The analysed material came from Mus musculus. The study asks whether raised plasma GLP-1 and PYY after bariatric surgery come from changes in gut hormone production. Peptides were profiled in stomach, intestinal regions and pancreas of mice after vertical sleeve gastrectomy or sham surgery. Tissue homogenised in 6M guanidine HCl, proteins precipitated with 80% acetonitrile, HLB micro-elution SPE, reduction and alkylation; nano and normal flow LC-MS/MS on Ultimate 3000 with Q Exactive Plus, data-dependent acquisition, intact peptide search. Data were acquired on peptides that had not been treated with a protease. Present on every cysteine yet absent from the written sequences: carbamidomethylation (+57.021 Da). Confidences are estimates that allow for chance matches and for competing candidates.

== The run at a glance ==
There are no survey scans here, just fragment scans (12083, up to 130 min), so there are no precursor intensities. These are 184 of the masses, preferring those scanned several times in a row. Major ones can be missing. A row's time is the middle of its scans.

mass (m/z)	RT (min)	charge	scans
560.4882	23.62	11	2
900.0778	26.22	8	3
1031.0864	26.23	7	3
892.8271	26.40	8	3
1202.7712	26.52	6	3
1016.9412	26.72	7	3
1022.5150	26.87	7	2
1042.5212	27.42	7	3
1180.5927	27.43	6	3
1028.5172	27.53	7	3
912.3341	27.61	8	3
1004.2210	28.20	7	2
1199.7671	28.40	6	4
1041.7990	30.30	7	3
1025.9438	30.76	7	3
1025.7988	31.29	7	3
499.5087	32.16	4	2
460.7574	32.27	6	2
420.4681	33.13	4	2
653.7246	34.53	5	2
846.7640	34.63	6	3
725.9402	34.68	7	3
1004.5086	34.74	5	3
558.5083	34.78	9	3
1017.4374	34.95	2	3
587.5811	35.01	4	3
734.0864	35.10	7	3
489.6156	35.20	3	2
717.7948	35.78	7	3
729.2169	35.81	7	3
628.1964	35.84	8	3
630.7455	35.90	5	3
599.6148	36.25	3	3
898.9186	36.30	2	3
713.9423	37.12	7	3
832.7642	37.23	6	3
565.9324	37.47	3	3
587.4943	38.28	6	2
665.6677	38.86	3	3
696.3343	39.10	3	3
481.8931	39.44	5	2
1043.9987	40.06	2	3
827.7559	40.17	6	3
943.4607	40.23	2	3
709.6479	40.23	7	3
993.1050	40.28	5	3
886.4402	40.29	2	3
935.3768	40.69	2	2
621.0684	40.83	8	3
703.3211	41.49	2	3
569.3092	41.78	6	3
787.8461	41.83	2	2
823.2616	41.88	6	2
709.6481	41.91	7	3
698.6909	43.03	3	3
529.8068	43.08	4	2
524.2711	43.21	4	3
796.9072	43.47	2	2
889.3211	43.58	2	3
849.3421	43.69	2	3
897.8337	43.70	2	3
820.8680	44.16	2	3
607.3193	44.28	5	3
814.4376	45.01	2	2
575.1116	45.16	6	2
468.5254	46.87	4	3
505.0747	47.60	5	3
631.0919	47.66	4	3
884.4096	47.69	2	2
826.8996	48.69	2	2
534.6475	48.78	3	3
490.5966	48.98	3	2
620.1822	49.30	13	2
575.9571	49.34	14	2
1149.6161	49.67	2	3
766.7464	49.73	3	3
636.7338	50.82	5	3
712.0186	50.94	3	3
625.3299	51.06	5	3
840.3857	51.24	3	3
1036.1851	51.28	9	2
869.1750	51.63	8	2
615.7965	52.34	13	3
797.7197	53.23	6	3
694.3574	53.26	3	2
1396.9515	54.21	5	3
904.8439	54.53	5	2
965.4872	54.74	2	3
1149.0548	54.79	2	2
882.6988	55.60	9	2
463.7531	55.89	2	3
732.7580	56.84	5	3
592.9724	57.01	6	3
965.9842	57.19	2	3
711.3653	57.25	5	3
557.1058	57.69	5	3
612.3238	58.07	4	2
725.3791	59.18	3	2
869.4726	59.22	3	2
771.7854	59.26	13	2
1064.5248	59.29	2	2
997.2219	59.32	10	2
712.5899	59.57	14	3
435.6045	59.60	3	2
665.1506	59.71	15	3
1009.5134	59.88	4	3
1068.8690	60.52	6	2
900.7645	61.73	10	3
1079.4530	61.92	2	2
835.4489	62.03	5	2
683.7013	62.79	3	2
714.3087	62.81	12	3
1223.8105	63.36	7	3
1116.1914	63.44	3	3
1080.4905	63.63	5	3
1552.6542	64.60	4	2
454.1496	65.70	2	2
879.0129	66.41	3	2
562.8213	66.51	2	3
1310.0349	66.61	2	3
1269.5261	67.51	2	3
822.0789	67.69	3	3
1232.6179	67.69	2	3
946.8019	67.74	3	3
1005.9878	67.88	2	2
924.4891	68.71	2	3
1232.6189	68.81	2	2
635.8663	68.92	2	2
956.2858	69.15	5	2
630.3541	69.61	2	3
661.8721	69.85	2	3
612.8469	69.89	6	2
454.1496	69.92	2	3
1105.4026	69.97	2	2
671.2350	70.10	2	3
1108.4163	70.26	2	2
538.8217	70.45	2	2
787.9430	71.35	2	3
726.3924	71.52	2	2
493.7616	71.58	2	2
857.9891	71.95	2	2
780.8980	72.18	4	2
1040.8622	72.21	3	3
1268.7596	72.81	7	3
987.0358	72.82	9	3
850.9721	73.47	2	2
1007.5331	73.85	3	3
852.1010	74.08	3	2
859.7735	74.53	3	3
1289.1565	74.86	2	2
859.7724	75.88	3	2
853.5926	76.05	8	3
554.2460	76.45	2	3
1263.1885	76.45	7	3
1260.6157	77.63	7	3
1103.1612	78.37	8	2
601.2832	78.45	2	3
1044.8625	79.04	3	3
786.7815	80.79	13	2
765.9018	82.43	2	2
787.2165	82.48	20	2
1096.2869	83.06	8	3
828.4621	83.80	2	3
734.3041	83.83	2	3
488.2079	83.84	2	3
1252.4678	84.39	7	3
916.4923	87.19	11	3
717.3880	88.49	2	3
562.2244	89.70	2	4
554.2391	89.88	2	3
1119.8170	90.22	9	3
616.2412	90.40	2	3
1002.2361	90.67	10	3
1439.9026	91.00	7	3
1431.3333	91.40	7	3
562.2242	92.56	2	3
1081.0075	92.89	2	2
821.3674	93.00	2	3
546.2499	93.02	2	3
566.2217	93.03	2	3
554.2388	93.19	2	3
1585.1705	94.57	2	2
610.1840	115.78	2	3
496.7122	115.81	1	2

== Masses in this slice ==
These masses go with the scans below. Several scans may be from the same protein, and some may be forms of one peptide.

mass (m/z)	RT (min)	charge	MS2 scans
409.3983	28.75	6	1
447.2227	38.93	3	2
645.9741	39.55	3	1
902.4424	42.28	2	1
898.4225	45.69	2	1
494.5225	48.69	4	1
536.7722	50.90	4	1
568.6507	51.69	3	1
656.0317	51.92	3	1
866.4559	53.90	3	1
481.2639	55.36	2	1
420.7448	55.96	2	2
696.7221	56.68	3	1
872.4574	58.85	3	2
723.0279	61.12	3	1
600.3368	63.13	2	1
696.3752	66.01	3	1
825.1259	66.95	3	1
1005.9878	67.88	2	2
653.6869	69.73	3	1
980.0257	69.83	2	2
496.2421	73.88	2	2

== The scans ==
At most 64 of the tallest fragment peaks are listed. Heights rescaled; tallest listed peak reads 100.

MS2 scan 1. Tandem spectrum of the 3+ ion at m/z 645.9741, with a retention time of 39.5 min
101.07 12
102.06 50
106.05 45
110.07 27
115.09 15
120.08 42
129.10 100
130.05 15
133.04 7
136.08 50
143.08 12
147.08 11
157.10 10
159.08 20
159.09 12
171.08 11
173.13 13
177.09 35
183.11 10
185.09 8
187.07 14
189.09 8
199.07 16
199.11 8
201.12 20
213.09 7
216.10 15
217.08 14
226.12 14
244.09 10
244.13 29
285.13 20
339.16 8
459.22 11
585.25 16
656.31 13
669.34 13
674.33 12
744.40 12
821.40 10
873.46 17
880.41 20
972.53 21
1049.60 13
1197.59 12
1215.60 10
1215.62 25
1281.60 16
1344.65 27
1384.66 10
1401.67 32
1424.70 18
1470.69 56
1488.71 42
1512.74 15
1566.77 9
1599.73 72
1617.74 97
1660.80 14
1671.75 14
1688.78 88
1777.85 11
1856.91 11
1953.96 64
Peak assignments:
106.05	y(1) +S
177.09	y(2) +A
285.13	b(2) +FH
873.46	b(7)
972.53	b(8) +V
1215.62	b(10) +NE
1344.65	b(11) +E
1401.67	b(12) +G
1488.71	b(13) +S
1617.74	b(14) +E
1688.78	b(15) +A
880.41	b(16)++ +A
159.08	y(2)-H2O
1197.59	b(10)-H2O
1384.66	b(12)-NH3
1470.69	b(13)-H2O
1599.73	b(14)-H2O
1671.75	b(15)-NH3
1660.80	a(15)
115.09	int(AA-CO)
143.08	int(AA)
187.07	int(EG)
189.09	int(SE-CO)
199.07	int(SE-H2O)
216.10	int(NE-CO)
217.08	int(SE)
244.09	int(NE)
102.06	immonium E
110.07	immonium H
120.08	immonium F
Hits:
1) FHKAFLEVNEEGSEAAAS, probability 99%

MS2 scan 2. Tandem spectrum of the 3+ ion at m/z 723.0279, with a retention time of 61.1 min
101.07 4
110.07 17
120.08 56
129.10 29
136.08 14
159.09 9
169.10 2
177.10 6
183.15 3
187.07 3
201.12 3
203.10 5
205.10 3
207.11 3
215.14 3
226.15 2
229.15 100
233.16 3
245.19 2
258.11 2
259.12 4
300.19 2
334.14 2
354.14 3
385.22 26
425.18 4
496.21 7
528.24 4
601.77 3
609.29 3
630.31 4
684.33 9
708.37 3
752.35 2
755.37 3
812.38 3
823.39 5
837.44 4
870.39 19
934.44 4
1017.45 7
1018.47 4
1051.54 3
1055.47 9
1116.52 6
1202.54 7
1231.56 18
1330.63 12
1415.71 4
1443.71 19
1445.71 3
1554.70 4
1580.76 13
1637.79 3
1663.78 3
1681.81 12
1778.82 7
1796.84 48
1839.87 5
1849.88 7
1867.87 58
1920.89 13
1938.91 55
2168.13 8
Peak assignments:
229.15	y(2) +PL
300.19	y(3) +A
837.44	y(8)
1051.54	y(10) +DV
385.22	b(3) +RLD
684.33	b(6) +PSD
755.37	b(7) +A
870.39	b(8) +D
1017.45	b(9) +F
1116.52	b(10) +V
1231.56	b(11) +D
1330.63	b(12) +V
1443.71	b(13) +I
1580.76	b(14) +H
1681.81	b(15) +T
1796.84	b(16) +D
1867.87	b(17) +A
934.44	b(17)++
1938.91	b(18) +A
1663.78	b(15)-H2O
1778.82	b(16)-H2O
1849.88	b(17)-H2O
1920.89	b(18)-H2O
1415.71	a(13)
1839.87	a(17)
169.10	int(AP)
187.07	int(DA)
258.11	int(DAA)
354.14	int(HTD)
425.18	int(HTDA)
110.07	immonium H
120.08	immonium F
Hits:
1) RLDPSDADFVDVIHTDAAPL, probability 99%

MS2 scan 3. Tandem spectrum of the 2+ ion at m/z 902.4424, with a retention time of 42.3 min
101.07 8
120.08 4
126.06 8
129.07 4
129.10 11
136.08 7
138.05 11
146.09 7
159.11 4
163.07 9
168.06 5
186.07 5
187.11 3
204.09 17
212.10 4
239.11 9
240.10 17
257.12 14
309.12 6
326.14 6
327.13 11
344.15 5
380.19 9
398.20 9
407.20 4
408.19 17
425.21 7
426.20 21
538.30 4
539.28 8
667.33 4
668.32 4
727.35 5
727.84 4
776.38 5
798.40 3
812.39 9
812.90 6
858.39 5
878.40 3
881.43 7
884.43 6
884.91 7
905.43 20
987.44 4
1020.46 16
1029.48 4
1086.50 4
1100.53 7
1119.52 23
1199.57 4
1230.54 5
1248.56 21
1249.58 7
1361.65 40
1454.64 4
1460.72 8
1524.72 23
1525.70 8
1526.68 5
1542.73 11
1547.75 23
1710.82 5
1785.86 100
Peak assignments:
163.07	y(2) +SG
776.38	y(8)
905.43	y(9) +E
1020.46	y(10) +D
1119.52	y(11) +V
1248.56	y(12) +E
1361.65	y(13) +L
1460.72	y(14) +V
1547.75	y(15) +S
257.12	b(2) +QQ
344.15	b(3) +S
1542.73	b(14)
239.11	b(2)-H2O
240.10	b(2)-NH3
326.14	b(3)-H2O
327.13	b(3)-NH3
425.21	b(4)-H2O
426.20	b(4)-NH3
538.30	b(5)-H2O
539.28	b(5)-NH3
667.33	b(6)-H2O
668.32	b(6)-NH3
881.43	b(8)-H2O
727.35	b(13)-H2O++
727.84	b(13)-NH3++
1524.72	b(14)-H2O
1525.70	b(14)-NH3
1710.82	b(16)-H2O
101.07	a(1)
159.11	int(SV-CO)
187.11	int(SV)
Hits:
1) QQSVLEVDERGTEAVSG, probability 99%

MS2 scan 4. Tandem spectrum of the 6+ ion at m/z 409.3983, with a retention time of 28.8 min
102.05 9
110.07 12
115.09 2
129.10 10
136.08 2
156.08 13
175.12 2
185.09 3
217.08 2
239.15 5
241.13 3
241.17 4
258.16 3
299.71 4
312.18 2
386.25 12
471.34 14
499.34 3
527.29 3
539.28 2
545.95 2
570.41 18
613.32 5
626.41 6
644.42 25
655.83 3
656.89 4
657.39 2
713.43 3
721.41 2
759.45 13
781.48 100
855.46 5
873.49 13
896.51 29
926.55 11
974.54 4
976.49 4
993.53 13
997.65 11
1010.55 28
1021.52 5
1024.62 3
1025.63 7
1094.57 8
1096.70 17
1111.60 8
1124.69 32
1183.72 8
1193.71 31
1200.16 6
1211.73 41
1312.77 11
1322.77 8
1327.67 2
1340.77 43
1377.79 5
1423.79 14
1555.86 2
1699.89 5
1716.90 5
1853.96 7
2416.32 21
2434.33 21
Peak assignments:
156.08	y(1) +H
312.18	y(2) +R
781.48	y(6)
896.51	y(7) +D
1010.55	y(8) +N
1111.60	y(9) +T
1327.67	y(11) +SE
1853.96	y(16)
258.16	b(2) +TR
386.25	b(3) +K
499.34	b(4) +I
299.71	b(5)++ +V
713.43	b(6) +D
926.55	b(8) +GR
1025.63	b(9) +V
1124.69	b(10) +V
1211.73	b(11) +S
1340.77	b(12) +E
721.41	b(13)++ +T
1555.86	b(14) +N
993.53	y(8)-NH3
1094.57	y(9)-NH3
655.83	y(11)-NH3++
241.13	b(2)-NH3
241.17	b(4)-H2O++
1193.71	b(11)-H2O
1322.77	b(12)-H2O
471.34	a(4)
1096.70	a(10)
1183.72	a(11)
1312.77	a(12)
217.08	int(SE)
110.07	immonium H
Hits:
1) TRKIVDGRVVSETNDTRVLRH, probability 99%

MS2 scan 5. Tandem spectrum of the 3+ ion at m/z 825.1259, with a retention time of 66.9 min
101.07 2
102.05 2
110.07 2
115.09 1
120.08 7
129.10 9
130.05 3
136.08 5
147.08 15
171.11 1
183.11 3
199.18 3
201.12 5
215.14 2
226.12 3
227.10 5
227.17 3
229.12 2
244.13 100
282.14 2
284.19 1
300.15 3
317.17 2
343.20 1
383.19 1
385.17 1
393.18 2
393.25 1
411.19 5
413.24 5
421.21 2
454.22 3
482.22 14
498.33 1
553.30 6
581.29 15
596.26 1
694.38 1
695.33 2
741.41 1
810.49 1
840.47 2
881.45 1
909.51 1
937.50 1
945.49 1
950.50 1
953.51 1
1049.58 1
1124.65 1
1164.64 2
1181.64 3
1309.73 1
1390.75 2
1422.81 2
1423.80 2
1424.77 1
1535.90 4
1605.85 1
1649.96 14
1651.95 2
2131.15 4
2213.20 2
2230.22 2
Peak assignments:
147.08	y(1) +Q
244.13	y(2) +P
343.20	y(3) +V
1164.64	y(11)
227.17	b(2) +LL
284.19	b(3) +G
413.24	b(4) +E
741.41	b(8)
840.47	b(9) +V
1181.64	b(12) +NNL
1309.73	b(13) +K
1422.81	b(14) +I
1535.90	b(15) +L
1649.96	b(16) +N
2131.15	b(21)
2230.22	b(22) +V
130.05	y(1)-NH3
226.12	y(2)-H2O
227.10	y(2)-NH3
937.50	b(10)-NH3
2213.20	b(22)-NH3
199.18	a(2)
171.11	int(LG)
282.14	int(PPS)
300.15	int(LGE)
385.17	int(PSEA)
411.19	int(PPSE)
482.22	int(PPSEA)
581.29	int(PPSEAV)
101.07	immonium Q
102.05	immonium E
Hits:
1) LLGELGSAVNNLKILNPPSEAVPQ, probability 99%

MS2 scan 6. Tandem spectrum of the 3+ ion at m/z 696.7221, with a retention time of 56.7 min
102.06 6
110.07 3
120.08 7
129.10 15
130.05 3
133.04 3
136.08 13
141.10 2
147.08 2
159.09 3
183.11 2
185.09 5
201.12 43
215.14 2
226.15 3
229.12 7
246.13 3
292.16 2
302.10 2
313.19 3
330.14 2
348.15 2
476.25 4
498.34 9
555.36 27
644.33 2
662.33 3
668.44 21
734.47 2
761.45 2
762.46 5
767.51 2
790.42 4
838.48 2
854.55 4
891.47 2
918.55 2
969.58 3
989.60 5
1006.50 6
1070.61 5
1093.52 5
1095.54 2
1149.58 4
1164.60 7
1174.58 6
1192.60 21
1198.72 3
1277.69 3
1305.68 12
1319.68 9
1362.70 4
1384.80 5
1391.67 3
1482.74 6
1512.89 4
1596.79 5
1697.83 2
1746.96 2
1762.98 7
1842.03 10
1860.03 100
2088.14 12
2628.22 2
Peak assignments:
498.34	y(4)
555.36	y(5) +G
668.44	y(6) +I
767.51	y(7) +V
854.55	y(8) +S
969.58	y(9) +D
1070.61	y(10) +T
1198.72	y(11) +K
1384.80	y(12) +W
1512.89	y(13) +K
838.48	y(14)++ +Y
1762.98	y(15) +S
1860.03	y(16) +P
229.12	b(2) +DI
1842.03	y(16)-H2O
201.12	a(2)
2088.14	prec
185.09	int(PS)
292.16	int(YK)
330.14	int(PSY-H2O)
348.15	int(PSY)
476.25	int(PSYK)
662.33	int(PSYKW)
136.08	immonium Y
159.09	immonium W
Hits:
1) DIPSYKWKTDSVIGPIRL, probability 99%

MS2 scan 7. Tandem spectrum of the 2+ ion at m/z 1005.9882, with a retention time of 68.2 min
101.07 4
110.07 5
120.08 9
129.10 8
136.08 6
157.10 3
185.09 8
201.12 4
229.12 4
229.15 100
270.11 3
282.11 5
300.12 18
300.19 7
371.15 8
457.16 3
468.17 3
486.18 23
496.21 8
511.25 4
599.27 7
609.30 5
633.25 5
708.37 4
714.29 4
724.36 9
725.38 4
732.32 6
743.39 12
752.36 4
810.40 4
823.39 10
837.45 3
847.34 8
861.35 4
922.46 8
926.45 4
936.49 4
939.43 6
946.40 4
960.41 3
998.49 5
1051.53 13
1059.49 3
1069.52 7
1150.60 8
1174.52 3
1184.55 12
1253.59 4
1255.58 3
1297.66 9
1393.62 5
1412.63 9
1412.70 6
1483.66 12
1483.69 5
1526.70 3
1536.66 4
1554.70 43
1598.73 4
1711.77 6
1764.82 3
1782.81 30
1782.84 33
Relative to scan 2, the neutral mass is about 156.10 Da lighter. Recurring here: that scan's y(2), y(3), y(8) and y(10). Shifted by that mass: that scan's b(3) to 229.12 (b(2) here), b(7) to 599.27 (b(6) here), b(8) to 714.29 (b(7) here), b(9) to 861.35 (b(8) here), b(10) to 960.41 (b(9) here).
Peak assignments:
229.15	y(2) +PL
300.19	y(3) +A
724.36	y(7)
837.45	y(8) +I
1051.53	y(10) +DV
1150.60	y(11) +V
1297.66	y(12) +F
1412.70	y(13) +D
1782.84	y(17)
229.12	b(2) +LD
599.27	b(6)
714.29	b(7) +D
861.35	b(8) +F
960.41	b(9) +V
1174.52	b(11) +DV
1711.77	b(16)
1782.81	b(17) +A
1764.82	b(17)-H2O
201.12	a(2)
157.10	int(PS-CO)
185.09	int(PS)
282.11	int(DPS-H2O)
300.12	int(DPS)
371.15	int(PSDA)
486.18	int(PSDAD)
633.25	int(PSDADF)
110.07	immonium H
120.08	immonium F
Hits:
1) LDPSDADFVDVIHTDAAPL, probability 99%

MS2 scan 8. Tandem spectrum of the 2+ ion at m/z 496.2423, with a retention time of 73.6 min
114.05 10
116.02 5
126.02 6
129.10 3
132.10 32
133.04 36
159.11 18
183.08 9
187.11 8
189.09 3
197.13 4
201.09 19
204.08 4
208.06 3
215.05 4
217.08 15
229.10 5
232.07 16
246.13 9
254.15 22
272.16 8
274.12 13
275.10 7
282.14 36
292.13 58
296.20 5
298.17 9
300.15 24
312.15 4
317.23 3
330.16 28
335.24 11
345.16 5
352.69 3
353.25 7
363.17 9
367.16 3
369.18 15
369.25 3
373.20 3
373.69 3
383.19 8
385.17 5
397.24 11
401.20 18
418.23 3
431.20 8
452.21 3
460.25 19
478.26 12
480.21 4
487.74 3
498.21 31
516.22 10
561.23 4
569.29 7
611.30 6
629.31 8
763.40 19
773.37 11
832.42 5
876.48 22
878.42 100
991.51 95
Peak assignments:
132.10	y(1) +I
292.13	y(2) +C
363.17	y(3) +A
878.42	y(8)
114.05	b(1) +(ac)-A
201.09	b(2) +S
300.15	b(3) +V
629.31	b(6) +SEL
274.12	y(2)-H2O
345.16	y(3)-H2O
183.08	b(2)-H2O
282.14	b(3)-H2O
369.18	b(4)-H2O
498.21	b(5)-H2O
611.30	b(6)-H2O
272.16	a(3)
159.11	int(SV-CO)
187.11	int(SV)
189.09	int(SE-CO)
204.08	int(AC-CO)
217.08	int(SE)
232.07	int(AC)
312.15	int(SEL-H2O)
330.16	int(SEL)
401.20	int(SELA)
133.04	immonium C(cam)
Hits:
1) (ac)-ASVSELACI, probability 95%

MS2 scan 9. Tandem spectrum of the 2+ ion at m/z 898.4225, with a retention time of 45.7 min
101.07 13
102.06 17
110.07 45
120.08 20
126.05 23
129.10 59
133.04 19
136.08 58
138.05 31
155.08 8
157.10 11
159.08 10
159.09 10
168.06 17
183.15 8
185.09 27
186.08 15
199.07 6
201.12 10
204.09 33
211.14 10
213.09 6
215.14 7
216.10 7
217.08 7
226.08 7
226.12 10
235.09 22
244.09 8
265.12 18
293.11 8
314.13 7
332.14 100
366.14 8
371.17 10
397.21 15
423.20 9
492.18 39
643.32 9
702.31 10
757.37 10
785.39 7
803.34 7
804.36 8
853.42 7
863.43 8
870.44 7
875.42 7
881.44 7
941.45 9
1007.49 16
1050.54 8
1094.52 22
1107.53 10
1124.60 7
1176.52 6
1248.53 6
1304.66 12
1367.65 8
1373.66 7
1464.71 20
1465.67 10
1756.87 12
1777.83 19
Peak assignments:
235.09	y(2) +SE
332.14	y(3) +P
492.18	y(4) +C
702.31	y(6) +PI
1248.53	y(11)
1007.49	b(9)
1094.52	b(10) +S
1304.66	b(12) +PI
1464.71	b(13) +C
217.08	y(2)-H2O
314.13	y(3)-H2O
804.36	y(14)-H2O++
371.17	int(PIC)
102.06	immonium E
133.04	immonium C(cam)
136.08	immonium Y
Hits:
1) LGYTLNKGCSPICPSE, probability 90%

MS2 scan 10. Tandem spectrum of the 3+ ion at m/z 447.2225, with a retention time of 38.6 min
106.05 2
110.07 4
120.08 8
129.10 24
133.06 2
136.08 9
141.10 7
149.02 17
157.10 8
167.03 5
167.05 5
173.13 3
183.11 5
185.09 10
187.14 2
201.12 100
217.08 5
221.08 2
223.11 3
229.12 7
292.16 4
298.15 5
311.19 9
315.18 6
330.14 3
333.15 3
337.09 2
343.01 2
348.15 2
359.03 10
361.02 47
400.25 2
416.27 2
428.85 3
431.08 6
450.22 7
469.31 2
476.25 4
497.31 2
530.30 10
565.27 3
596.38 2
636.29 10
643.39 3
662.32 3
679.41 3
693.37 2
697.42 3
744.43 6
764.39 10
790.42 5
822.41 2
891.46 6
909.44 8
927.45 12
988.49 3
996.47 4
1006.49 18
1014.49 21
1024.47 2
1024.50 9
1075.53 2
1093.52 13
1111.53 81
Relative to scan 6, this peptide measures about 748.50 Da lighter. Shared peaks include scan 6's b(2). Moved by the same mass: scan 6's y(8) to 106.05 (y(1) here), y(9) to 221.08 (y(2) here), y(11) to 450.22 (y(4) here), y(12) to 636.29 (y(5) here), y(13) to 764.39 (y(6) here).
Peak assignments:
106.05	y(1) +S
221.08	y(2) +D
450.22	y(4) +KT
636.29	y(5) +W
764.39	y(6) +K
927.45	y(7) +Y
1014.49	y(8) +S
1111.53	y(9) +P
229.12	b(2) +DI
909.44	y(7)-H2O
996.47	y(8)-H2O
1093.52	y(9)-H2O
201.12	a(2)
157.10	int(PS-CO)
185.09	int(PS)
217.08	int(TD)
292.16	int(YK)
315.18	int(KW)
330.14	int(PSY-H2O)
348.15	int(PSY)
476.25	int(PSYK)
565.27	int(SYKW)
662.32	int(PSYKW)
790.42	int(PSYKWK)
136.08	immonium Y
Hits:
1) DIPSYKWKTDS, probability 99%

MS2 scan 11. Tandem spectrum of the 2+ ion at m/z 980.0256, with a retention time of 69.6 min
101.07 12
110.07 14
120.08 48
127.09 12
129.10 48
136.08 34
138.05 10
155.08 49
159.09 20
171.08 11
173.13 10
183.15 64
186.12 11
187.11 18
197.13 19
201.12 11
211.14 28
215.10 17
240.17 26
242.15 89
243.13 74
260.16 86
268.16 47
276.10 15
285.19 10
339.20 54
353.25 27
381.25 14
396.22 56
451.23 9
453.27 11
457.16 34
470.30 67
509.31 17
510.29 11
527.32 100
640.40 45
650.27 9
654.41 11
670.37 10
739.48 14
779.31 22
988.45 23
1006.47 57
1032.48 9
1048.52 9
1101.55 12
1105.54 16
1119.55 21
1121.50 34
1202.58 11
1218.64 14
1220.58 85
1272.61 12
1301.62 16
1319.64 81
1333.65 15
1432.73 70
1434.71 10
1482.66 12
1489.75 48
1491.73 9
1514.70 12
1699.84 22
Peak assignments:
260.16	y(2) +QL
470.30	y(4) +PI
527.32	y(5) +G
640.40	y(6) +L
215.10	b(2) +DV
650.27	b(6)
779.31	b(7) +E
1006.47	b(9) +KV
1121.50	b(10) +D
1220.58	b(11) +V
1319.64	b(12) +V
1432.73	b(13) +L
1489.75	b(14) +G
242.15	y(2)-H2O
243.13	y(2)-NH3
453.27	y(4)-NH3
510.29	y(5)-NH3
1301.62	b(12)-H2O
187.11	a(2)
127.09	int(GP-CO)
155.08	int(GP)
183.15	int(PI-CO)
211.14	int(PI)
268.16	int(LGP)
339.20	int(PIQ)
381.25	int(LGPI)
396.22	int(GPIQ)
101.07	immonium Q
136.08	immonium Y
Hits:
1) DVGSYQEKVDVVLGPIQL, probability 99%

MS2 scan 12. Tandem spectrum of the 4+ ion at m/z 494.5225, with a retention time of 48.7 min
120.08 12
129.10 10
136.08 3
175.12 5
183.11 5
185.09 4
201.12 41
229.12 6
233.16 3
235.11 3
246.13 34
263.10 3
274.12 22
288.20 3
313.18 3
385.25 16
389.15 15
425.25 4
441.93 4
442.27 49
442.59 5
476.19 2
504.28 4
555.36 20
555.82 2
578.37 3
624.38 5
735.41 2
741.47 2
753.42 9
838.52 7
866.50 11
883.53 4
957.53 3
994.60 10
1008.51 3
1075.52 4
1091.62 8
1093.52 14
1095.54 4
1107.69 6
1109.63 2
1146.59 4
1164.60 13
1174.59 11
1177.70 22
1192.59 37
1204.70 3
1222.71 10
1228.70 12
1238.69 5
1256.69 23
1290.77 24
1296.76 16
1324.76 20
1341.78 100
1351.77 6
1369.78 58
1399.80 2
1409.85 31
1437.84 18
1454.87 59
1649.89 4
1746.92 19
Against scan 6, this peptide measures about 113.08 Da lighter. Recurring here: that scan's b(2). Moved by the same mass: scan 6's y(4) to 385.25 (y(3) here), y(5) to 442.27 (y(4) here), y(6) to 555.36 (y(5) here), y(8) to 741.47 (y(7) here), y(10) to 957.53 (y(9) here).
Peak assignments:
175.12	y(1) +R
288.20	y(2) +I
385.25	y(3) +P
442.27	y(4) +G
555.36	y(5) +I
741.47	y(7) +SV
957.53	y(9) +TD
1399.80	y(12) +KWK
1649.89	y(14) +SY
229.12	b(2) +DI
425.25	y(4)-NH3
201.12	a(2)
136.08	immonium Y
Hits:
1) DIPSYKWKTDSVIGPIR, probability 99%

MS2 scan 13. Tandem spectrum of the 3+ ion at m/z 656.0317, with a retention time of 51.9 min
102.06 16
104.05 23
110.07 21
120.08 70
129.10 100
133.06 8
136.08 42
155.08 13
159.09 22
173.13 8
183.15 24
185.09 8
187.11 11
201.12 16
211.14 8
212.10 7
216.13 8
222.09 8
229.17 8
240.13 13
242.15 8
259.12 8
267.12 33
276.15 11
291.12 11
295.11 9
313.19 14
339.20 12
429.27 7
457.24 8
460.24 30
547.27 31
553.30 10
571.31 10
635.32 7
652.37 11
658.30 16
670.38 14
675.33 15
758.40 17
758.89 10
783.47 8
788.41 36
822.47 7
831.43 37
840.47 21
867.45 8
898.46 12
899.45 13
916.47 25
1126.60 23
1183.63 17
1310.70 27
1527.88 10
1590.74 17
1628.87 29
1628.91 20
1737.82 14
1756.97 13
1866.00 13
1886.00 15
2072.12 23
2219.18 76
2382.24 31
Peak assignments:
276.15	y(2) +KE
460.24	y(4) +PS
547.27	y(5) +S
675.33	y(6) +Q
788.41	y(7) +L
916.47	y(8) +Q
1126.60	y(10) +PI
1183.63	y(11) +G
571.31	b(5)
670.38	b(6) +V
840.47	b(8) +LG
658.30	y(6)-NH3
898.46	y(8)-H2O
899.45	y(8)-NH3
240.13	b(2)-H2O
339.20	b(3)-H2O
553.30	b(5)-H2O
822.47	b(8)-H2O
102.06	a(1)
313.19	int(PSK)
457.24	int(QLQS)
Hits:
1) EKVDVVLGPIQLQSPSKE, probability 99%

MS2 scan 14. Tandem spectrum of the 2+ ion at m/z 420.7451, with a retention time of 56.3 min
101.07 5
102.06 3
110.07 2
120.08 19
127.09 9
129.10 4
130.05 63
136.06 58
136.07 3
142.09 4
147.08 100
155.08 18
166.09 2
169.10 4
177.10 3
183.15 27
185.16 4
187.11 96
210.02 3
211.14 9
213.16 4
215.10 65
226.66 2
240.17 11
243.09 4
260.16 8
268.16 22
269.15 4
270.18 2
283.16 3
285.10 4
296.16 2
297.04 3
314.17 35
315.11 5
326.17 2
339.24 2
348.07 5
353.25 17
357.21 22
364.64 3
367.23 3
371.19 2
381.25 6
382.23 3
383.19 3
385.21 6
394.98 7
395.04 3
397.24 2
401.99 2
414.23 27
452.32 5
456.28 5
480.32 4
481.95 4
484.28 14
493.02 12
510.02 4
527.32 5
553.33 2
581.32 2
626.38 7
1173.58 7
Peak assignments:
147.08	y(1) +Q
260.16	y(2) +I
357.21	y(3) +P
414.23	y(4) +G
527.32	y(5) +L
626.38	y(6) +V
215.10	b(2) +DV
314.17	b(3) +V
484.28	b(5) +LG
581.32	b(6) +P
130.05	y(1)-NH3
296.16	b(3)-H2O
187.11	a(2)
456.28	a(5)
553.33	a(6)
127.09	int(GP-CO)
155.08	int(GP)
183.15	int(PI-CO)
185.16	int(VL-CO)
211.14	int(PI)
213.16	int(VL)
268.16	int(LGP)
270.18	int(VLG)
367.23	int(VLGP)
381.25	int(LGPI)
101.07	immonium Q
Hits:
1) DVVLGPIQ, probability 95%

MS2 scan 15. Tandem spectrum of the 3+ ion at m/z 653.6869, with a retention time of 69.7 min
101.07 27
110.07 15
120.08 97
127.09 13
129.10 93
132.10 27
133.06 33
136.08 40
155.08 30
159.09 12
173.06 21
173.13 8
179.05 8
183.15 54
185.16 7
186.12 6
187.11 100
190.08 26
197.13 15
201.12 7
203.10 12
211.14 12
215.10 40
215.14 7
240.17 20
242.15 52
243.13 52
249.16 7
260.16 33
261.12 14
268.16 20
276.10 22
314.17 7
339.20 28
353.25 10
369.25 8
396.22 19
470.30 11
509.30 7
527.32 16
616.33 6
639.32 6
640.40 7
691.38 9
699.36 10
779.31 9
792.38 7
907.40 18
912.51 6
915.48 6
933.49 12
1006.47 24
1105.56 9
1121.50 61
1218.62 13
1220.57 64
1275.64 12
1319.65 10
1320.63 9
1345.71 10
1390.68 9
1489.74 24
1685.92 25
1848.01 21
The same neutral mass as scan 11, at another charge and at about the same time. The peaks in common include that scan's b(10), b(11), b(12), b(14), y(2), y(4), y(5) and y(6).
Peak assignments:
132.10	y(1) +L
260.16	y(2) +Q
470.30	y(4) +PI
527.32	y(5) +G
640.40	y(6) +L
215.10	b(2) +DV
779.31	b(7)
907.40	b(8) +K
1006.47	b(9) +V
1121.50	b(10) +D
1220.57	b(11) +V
1319.65	b(12) +V
1489.74	b(14) +LG
242.15	y(2)-H2O
243.13	y(2)-NH3
187.11	a(2)
268.16	int(LGP)
314.17	int(VDV)
339.20	int(PIQ)
369.25	int(VVLG)
396.22	int(GPIQ)
101.07	immonium Q
136.08	immonium Y
Hits:
1) DVGSYQEKVDVVLGPIQL, probability 99%

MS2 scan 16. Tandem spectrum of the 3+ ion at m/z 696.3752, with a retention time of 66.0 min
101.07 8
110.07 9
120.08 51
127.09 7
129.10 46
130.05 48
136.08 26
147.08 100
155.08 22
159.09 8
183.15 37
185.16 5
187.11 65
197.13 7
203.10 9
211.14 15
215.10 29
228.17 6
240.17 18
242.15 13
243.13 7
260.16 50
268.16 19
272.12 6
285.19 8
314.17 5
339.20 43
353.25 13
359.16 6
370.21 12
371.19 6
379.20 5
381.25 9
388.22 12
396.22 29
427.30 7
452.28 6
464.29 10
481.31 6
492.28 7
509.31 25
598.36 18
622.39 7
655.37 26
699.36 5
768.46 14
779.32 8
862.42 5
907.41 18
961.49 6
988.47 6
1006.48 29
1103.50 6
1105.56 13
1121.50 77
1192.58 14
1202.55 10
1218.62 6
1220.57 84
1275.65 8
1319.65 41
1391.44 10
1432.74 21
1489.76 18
Against scan 15, this peptide measures about 128.06 Da heavier. Recurring here: scan 15's b(2), b(7), b(8), b(9), b(10), b(11), b(12) and b(14). Shifted by that mass: scan 15's y(1) to 260.16 (y(2) here), y(2) to 388.22 (y(3) here), y(4) to 598.36 (y(5) here), y(5) to 655.37 (y(6) here), y(6) to 768.46 (y(7) here).
Peak assignments:
147.08	y(1) +Q
260.16	y(2) +L
388.22	y(3) +Q
598.36	y(5) +PI
655.37	y(6) +G
768.46	y(7) +L
215.10	b(2) +DV
272.12	b(3) +G
359.16	b(4) +S
779.32	b(7) +YQE
907.41	b(8) +K
1006.48	b(9) +V
1121.50	b(10) +D
1220.57	b(11) +V
1319.65	b(12) +V
1432.74	b(13) +L
1489.76	b(14) +G
130.05	y(1)-NH3
242.15	y(2)-H2O
243.13	y(2)-NH3
370.21	y(3)-H2O
371.19	y(3)-NH3
988.47	b(9)-H2O
1103.50	b(10)-H2O
1202.55	b(11)-H2O
187.11	a(2)
1192.58	a(11)
127.09	int(GP-CO)
155.08	int(GP)
183.15	int(PI-CO)
211.14	int(PI)
228.17	int(KV)
268.16	int(LGP)
314.17	int(VDV)
339.20	int(PIQ)
381.25	int(LGPI)
396.22	int(GPIQ)
452.28	int(PIQL)
136.08	immonium Y
Hits:
1) DVGSYQEKVDVVLGPIQLQ, probability 99%

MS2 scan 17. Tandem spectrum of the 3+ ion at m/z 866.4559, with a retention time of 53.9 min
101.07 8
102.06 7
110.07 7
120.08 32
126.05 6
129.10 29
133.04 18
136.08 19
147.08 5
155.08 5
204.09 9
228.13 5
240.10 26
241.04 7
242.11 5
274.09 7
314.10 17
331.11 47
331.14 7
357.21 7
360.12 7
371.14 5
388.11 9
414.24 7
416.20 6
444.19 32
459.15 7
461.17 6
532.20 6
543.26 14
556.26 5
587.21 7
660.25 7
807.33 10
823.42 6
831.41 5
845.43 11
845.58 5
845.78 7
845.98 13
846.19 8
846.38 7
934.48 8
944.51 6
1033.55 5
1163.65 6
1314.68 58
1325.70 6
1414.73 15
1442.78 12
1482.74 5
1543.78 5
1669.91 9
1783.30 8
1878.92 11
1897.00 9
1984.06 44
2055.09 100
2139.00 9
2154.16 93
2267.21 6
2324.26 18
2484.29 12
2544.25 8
Peak assignments:
1314.68	y(12)
1442.78	y(13) +K
1669.91	y(15) +NL
1897.00	y(17) +NL
1984.06	y(18) +S
2055.09	y(19) +A
2154.16	y(20) +V
2324.26	y(22) +GL
2484.29	y(23) +C
274.09	b(2) +(ac)-AC
331.11	b(3) +G
444.19	b(4) +L
543.26	b(5) +V
416.20	a(4)
155.08	int(PG)
228.13	int(NL)
331.14	int(CGL)
102.06	immonium E
133.04	immonium C(cam)
Hits:
1) (ac)-ACGLVASNLNLKPGECLKVRGEVA, probability 90%

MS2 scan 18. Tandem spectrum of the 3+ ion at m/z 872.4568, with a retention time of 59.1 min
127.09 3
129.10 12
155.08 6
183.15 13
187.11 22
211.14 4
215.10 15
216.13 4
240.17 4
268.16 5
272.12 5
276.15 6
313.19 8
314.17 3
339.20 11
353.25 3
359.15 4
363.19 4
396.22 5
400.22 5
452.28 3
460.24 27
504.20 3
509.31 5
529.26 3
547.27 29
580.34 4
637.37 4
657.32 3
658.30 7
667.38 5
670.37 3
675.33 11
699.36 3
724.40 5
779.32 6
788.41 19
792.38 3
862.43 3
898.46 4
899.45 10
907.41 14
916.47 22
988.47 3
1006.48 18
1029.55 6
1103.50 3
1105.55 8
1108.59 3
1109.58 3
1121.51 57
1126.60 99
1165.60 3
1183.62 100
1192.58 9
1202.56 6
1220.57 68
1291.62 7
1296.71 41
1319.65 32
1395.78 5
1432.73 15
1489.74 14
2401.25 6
Against scan 16, this peptide measures about 528.24 Da heavier. The peaks in common include that scan's b(7), b(8), b(9), b(10), b(11), b(12), b(13) and b(14). Moved by the same mass: scan 16's y(1) to 675.33 (y(6) here), y(2) to 788.41 (y(7) here), y(3) to 916.47 (y(8) here), y(5) to 1126.60 (y(10) here), y(6) to 1183.62 (y(11) here).
Peak assignments:
276.15	y(2) +KE
363.19	y(3) +S
460.24	y(4) +P
547.27	y(5) +S
675.33	y(6) +Q
788.41	y(7) +L
916.47	y(8) +Q
1029.55	y(9) +I
1126.60	y(10) +P
1183.62	y(11) +G
1296.71	y(12) +L
1395.78	y(13) +V
2401.25	y(22)
215.10	b(2) +DV
272.12	b(3) +G
359.15	b(4) +S
779.32	b(7) +YQE
907.41	b(8) +K
1006.48	b(9) +V
1121.51	b(10) +D
1220.57	b(11) +V
1319.65	b(12) +V
1432.73	b(13) +L
1489.74	b(14) +G
529.26	y(5)-H2O
657.32	y(6)-H2O
658.30	y(6)-NH3
898.46	y(8)-H2O
899.45	y(8)-NH3
1108.59	y(10)-H2O
1109.58	y(10)-NH3
988.47	b(9)-H2O
1103.50	b(10)-H2O
1202.56	b(11)-H2O
187.11	a(2)
1192.58	a(11)
127.09	int(GP-CO)
155.08	int(GP)
183.15	int(PI-CO)
211.14	int(PI)
216.13	int(SK)
268.16	int(LGP)
313.19	int(PSK)
314.17	int(VDV)
339.20	int(PIQ)
396.22	int(GPIQ)
400.22	int(SPSK)
452.28	int(PIQL)
580.34	int(PIQLQ)
667.38	int(PIQLQS)
Hits:
1) DVGSYQEKVDVVLGPIQLQSPSKE, probability 99%

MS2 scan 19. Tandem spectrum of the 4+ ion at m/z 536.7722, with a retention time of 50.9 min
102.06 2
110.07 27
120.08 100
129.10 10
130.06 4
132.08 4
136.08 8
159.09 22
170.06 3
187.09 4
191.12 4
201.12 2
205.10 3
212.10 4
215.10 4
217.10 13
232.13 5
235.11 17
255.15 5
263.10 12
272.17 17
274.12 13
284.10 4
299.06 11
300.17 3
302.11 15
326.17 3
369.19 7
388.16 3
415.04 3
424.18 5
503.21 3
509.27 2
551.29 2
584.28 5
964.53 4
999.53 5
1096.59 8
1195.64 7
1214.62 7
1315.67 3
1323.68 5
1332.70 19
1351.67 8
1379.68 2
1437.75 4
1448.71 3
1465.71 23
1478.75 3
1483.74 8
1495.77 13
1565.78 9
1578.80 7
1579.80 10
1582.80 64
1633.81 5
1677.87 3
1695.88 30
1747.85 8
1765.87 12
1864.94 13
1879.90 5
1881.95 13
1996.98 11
Peak assignments:
232.13	y(2) +NV
369.19	y(3) +H
584.28	y(5) +SQ
1096.59	y(10)
1195.64	y(11) +V
1332.70	y(12) +H
1495.77	y(13) +Y
1582.80	y(14) +S
1695.88	y(15) +I
1881.95	y(16) +W
1996.98	y(17) +D
263.10	b(2) +FD
215.10	y(2)-NH3
1315.67	y(12)-NH3
1478.75	y(13)-NH3
1565.78	y(14)-NH3
1677.87	y(15)-H2O
1864.94	y(16)-NH3
235.11	a(2)
201.12	int(IS)
272.17	int(WI-CO)
274.12	int(DW-CO)
300.17	int(WI)
302.11	int(DW)
388.16	int(SYH)
110.07	immonium H
120.08	immonium F
136.08	immonium Y
159.09	immonium W
Hits:
1) FDWISYHVGRSLVSQHNV, probability 99%

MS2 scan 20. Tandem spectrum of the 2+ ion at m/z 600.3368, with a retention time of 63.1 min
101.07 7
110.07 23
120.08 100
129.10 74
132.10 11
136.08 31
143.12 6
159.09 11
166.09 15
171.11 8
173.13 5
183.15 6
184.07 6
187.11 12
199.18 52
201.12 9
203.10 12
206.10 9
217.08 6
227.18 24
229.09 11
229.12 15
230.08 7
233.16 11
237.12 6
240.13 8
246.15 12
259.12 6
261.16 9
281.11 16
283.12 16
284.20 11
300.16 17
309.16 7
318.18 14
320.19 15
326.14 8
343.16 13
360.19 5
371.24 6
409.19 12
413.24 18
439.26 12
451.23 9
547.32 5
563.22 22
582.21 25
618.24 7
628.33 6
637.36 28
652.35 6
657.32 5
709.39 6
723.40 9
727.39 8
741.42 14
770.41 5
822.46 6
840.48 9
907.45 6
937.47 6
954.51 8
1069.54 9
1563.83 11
Against scan 5, this peptide measures about 1273.70 Da lighter. Shared peaks include that scan's b(2), b(3), b(4), b(8) and b(9).
Peak assignments:
132.10	y(1) +L
246.15	y(2) +N
360.19	y(3) +N
227.18	b(2) +LL
284.20	b(3) +G
413.24	b(4) +E
741.42	b(8)
840.48	b(9) +V
954.51	b(10) +N
229.12	y(2)-NH3
343.16	y(3)-NH3
657.32	y(7)-NH3
770.41	y(8)-NH3
1069.54	y(11)-NH3
723.40	b(8)-H2O
199.18	a(2)
300.16	int(LGE)
Hits:
1) LLGELGSAVNNL, probability 99%

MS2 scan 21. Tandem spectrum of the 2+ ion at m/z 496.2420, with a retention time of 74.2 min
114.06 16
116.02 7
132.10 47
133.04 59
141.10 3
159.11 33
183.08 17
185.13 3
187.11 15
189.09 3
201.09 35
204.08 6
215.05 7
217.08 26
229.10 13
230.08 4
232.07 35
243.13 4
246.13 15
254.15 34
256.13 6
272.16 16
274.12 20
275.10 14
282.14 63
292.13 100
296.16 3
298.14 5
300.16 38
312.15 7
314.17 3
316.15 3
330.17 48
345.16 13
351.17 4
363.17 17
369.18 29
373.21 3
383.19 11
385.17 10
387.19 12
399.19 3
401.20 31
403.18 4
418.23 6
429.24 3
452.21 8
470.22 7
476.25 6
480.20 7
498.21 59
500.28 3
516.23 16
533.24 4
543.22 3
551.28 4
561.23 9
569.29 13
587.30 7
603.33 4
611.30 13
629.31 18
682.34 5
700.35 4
The same precursor as scan 8. The peaks in common include that scan's b(1), b(2), b(3), b(6), y(1), y(2) and y(3).
Peak assignments:
132.10	y(1) +I
292.13	y(2) +C
363.17	y(3) +A
476.25	y(4) +L
114.06	b(1) +(ac)-A
201.09	b(2) +S
300.16	b(3) +V
387.19	b(4) +S
516.23	b(5) +E
629.31	b(6) +L
700.35	b(7) +A
274.12	y(2)-H2O
345.16	y(3)-H2O
183.08	b(2)-H2O
282.14	b(3)-H2O
369.18	b(4)-H2O
498.21	b(5)-H2O
611.30	b(6)-H2O
682.34	b(7)-H2O
272.16	a(3)
159.11	int(SV-CO)
185.13	int(LA)
187.11	int(SV)
189.09	int(SE-CO)
204.08	int(AC-CO)
217.08	int(SE)
232.07	int(AC)
243.13	int(EL)
296.16	int(ELA-H2O)
298.14	int(VSE-H2O)
312.15	int(SEL-H2O)
314.17	int(ELA)
316.15	int(VSE)
330.17	int(SEL)
401.20	int(SELA)
403.18	int(SVSE)
429.24	int(VSEL)
133.04	immonium C(cam)
Hits:
1) (ac)-ASVSELACI, probability 99%

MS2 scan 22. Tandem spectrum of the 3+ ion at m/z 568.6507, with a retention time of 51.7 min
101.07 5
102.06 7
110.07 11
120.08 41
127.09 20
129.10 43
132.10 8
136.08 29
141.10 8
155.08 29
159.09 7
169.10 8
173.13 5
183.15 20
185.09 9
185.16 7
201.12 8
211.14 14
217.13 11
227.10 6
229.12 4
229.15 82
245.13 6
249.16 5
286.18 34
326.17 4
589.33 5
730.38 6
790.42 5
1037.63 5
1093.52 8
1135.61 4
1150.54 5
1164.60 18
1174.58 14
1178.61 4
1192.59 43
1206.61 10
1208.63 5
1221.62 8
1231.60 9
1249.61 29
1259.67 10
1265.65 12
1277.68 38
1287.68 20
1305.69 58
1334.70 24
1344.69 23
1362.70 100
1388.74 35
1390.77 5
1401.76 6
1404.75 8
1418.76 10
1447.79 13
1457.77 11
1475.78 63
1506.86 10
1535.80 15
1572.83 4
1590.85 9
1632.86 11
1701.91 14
Peak assignments:
132.10	y(1) +I
229.15	y(2) +P
286.18	y(3) +G
1590.85	y(14)
211.14	b(2) +IP
589.33	b(5) +SYK
1206.61	b(10)
1305.69	b(11) +V
1418.76	b(12) +I
1475.78	b(13) +G
1572.83	b(14) +P
1388.74	y(12)-H2O
1287.68	b(11)-H2O
1457.77	b(13)-H2O
183.15	a(2)
1178.61	a(10)
1277.68	a(11)
1390.77	a(12)
1447.79	a(13)
790.42	int(PSYKWK)
136.08	immonium Y
159.09	immonium W
Hits:
1) IPSYKWKTDSVIGPI, probability 99%

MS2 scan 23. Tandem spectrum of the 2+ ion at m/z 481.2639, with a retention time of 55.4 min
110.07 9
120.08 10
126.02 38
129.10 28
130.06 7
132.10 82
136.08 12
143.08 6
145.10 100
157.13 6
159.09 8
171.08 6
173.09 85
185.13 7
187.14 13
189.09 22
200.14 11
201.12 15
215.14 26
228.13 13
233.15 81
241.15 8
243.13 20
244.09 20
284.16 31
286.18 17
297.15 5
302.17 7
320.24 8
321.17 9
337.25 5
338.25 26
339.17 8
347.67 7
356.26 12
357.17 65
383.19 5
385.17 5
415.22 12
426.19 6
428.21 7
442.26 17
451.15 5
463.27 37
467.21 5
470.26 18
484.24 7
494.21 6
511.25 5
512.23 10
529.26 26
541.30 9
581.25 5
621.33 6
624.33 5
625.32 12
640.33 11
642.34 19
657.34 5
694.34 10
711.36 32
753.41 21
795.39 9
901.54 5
Peak assignments:
132.10	y(1) +L
233.15	y(2) +T
173.09	b(2) +TA
286.18	b(3) +L
415.22	b(4) +E
529.26	b(5) +N
642.34	b(6) +L
215.14	y(2)-H2O
302.17	y(3)-H2O
511.25	b(5)-H2O
512.23	b(5)-NH3
624.33	b(6)-H2O
625.32	b(6)-NH3
711.36	b(7)-H2O
145.10	a(2)
157.13	int(AL-CO)
171.08	int(ST-H2O)
185.13	int(AL)
189.09	int(ST)
200.14	int(NL-CO)
201.12	int(LS)
228.13	int(NL)
243.13	int(LE)
244.09	int(EN)
339.17	int(LEN-H2O)
357.17	int(LEN)
428.21	int(ALEN)
470.26	int(LENL)
Hits:
1) TALENLSTL, probability 98%

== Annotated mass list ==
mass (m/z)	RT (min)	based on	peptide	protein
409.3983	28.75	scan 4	TRKIVDGRVVSETNDTRVLRH	Krt18 (or a close relative)
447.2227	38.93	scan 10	DIPSYKWKTDS	Cuzd1
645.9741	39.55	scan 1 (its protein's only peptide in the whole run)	FHKAFLEVNEEGSEAAAS	Serpinc1 (rests on one peptide)
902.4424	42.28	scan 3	QQSVLEVDERGTEAVSG	Serpina10
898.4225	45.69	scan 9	LGYTLNKGCSPICPSE	Ly6e
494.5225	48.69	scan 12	DIPSYKWKTDSVIGPIR	Cuzd1
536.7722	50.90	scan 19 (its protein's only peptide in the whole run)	FDWISYHVGRSLVSQHNV	Cfi (rests on one peptide)
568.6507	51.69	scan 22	IPSYKWKTDSVIGPI	Cuzd1
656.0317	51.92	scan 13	EKVDVVLGPIQLQSPSKE	Dmbt1
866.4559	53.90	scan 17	(ac)-ACGLVASNLNLKPGECLKVRGEVA	Lgals1
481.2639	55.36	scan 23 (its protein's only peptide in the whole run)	TALENLSTL	Fasn (rests on one peptide)
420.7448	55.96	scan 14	DVVLGPIQ	Dmbt1
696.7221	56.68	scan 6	DIPSYKWKTDSVIGPIRL	Cuzd1
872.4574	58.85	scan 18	DVGSYQEKVDVVLGPIQLQSPSKE	Dmbt1
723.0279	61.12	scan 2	RLDPSDADFVDVIHTDAAPL	Pnliprp1
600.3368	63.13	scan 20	LLGELGSAVNNL	Bpifa2
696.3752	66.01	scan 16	DVGSYQEKVDVVLGPIQLQ	Dmbt1
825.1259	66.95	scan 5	LLGELGSAVNNLKILNPPSEAVPQ	Bpifa2
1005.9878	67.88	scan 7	LDPSDADFVDVIHTDAAPL	Pnliprp1
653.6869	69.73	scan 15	DVGSYQEKVDVVLGPIQL	Dmbt1
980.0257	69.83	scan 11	DVGSYQEKVDVVLGPIQL	Dmbt1
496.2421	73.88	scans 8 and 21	(ac)-ASVSELACI	Rplp1

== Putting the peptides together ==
- Scans 2 and 7: 2 peptides of Inactive pancreatic lipase-related protein 1 (Pnliprp1, Q5BKQ4). These scans cover residues 208-227 of its 473 residues.
- Scans 5 and 20: 2 peptides of BPI fold-containing family A member 2 (Bpifa2, P07743). These scans cover residues 21-44 of its 235 residues.
- Scans 6, 10, 12 and 22: 4 peptides of CUB and zona pellucida-like domain-containing protein 1 (Cuzd1, P70412). These scans cover residues 523-540 of its 607 residues.
- Scans 11, 13, 14, 15, 16 and 18: 5 peptides of Scavenger receptor cysteine-rich domain-containing protein DMBT1 (Dmbt1, Q60997). These scans cover residues 2003-2026 of its 2085 residues.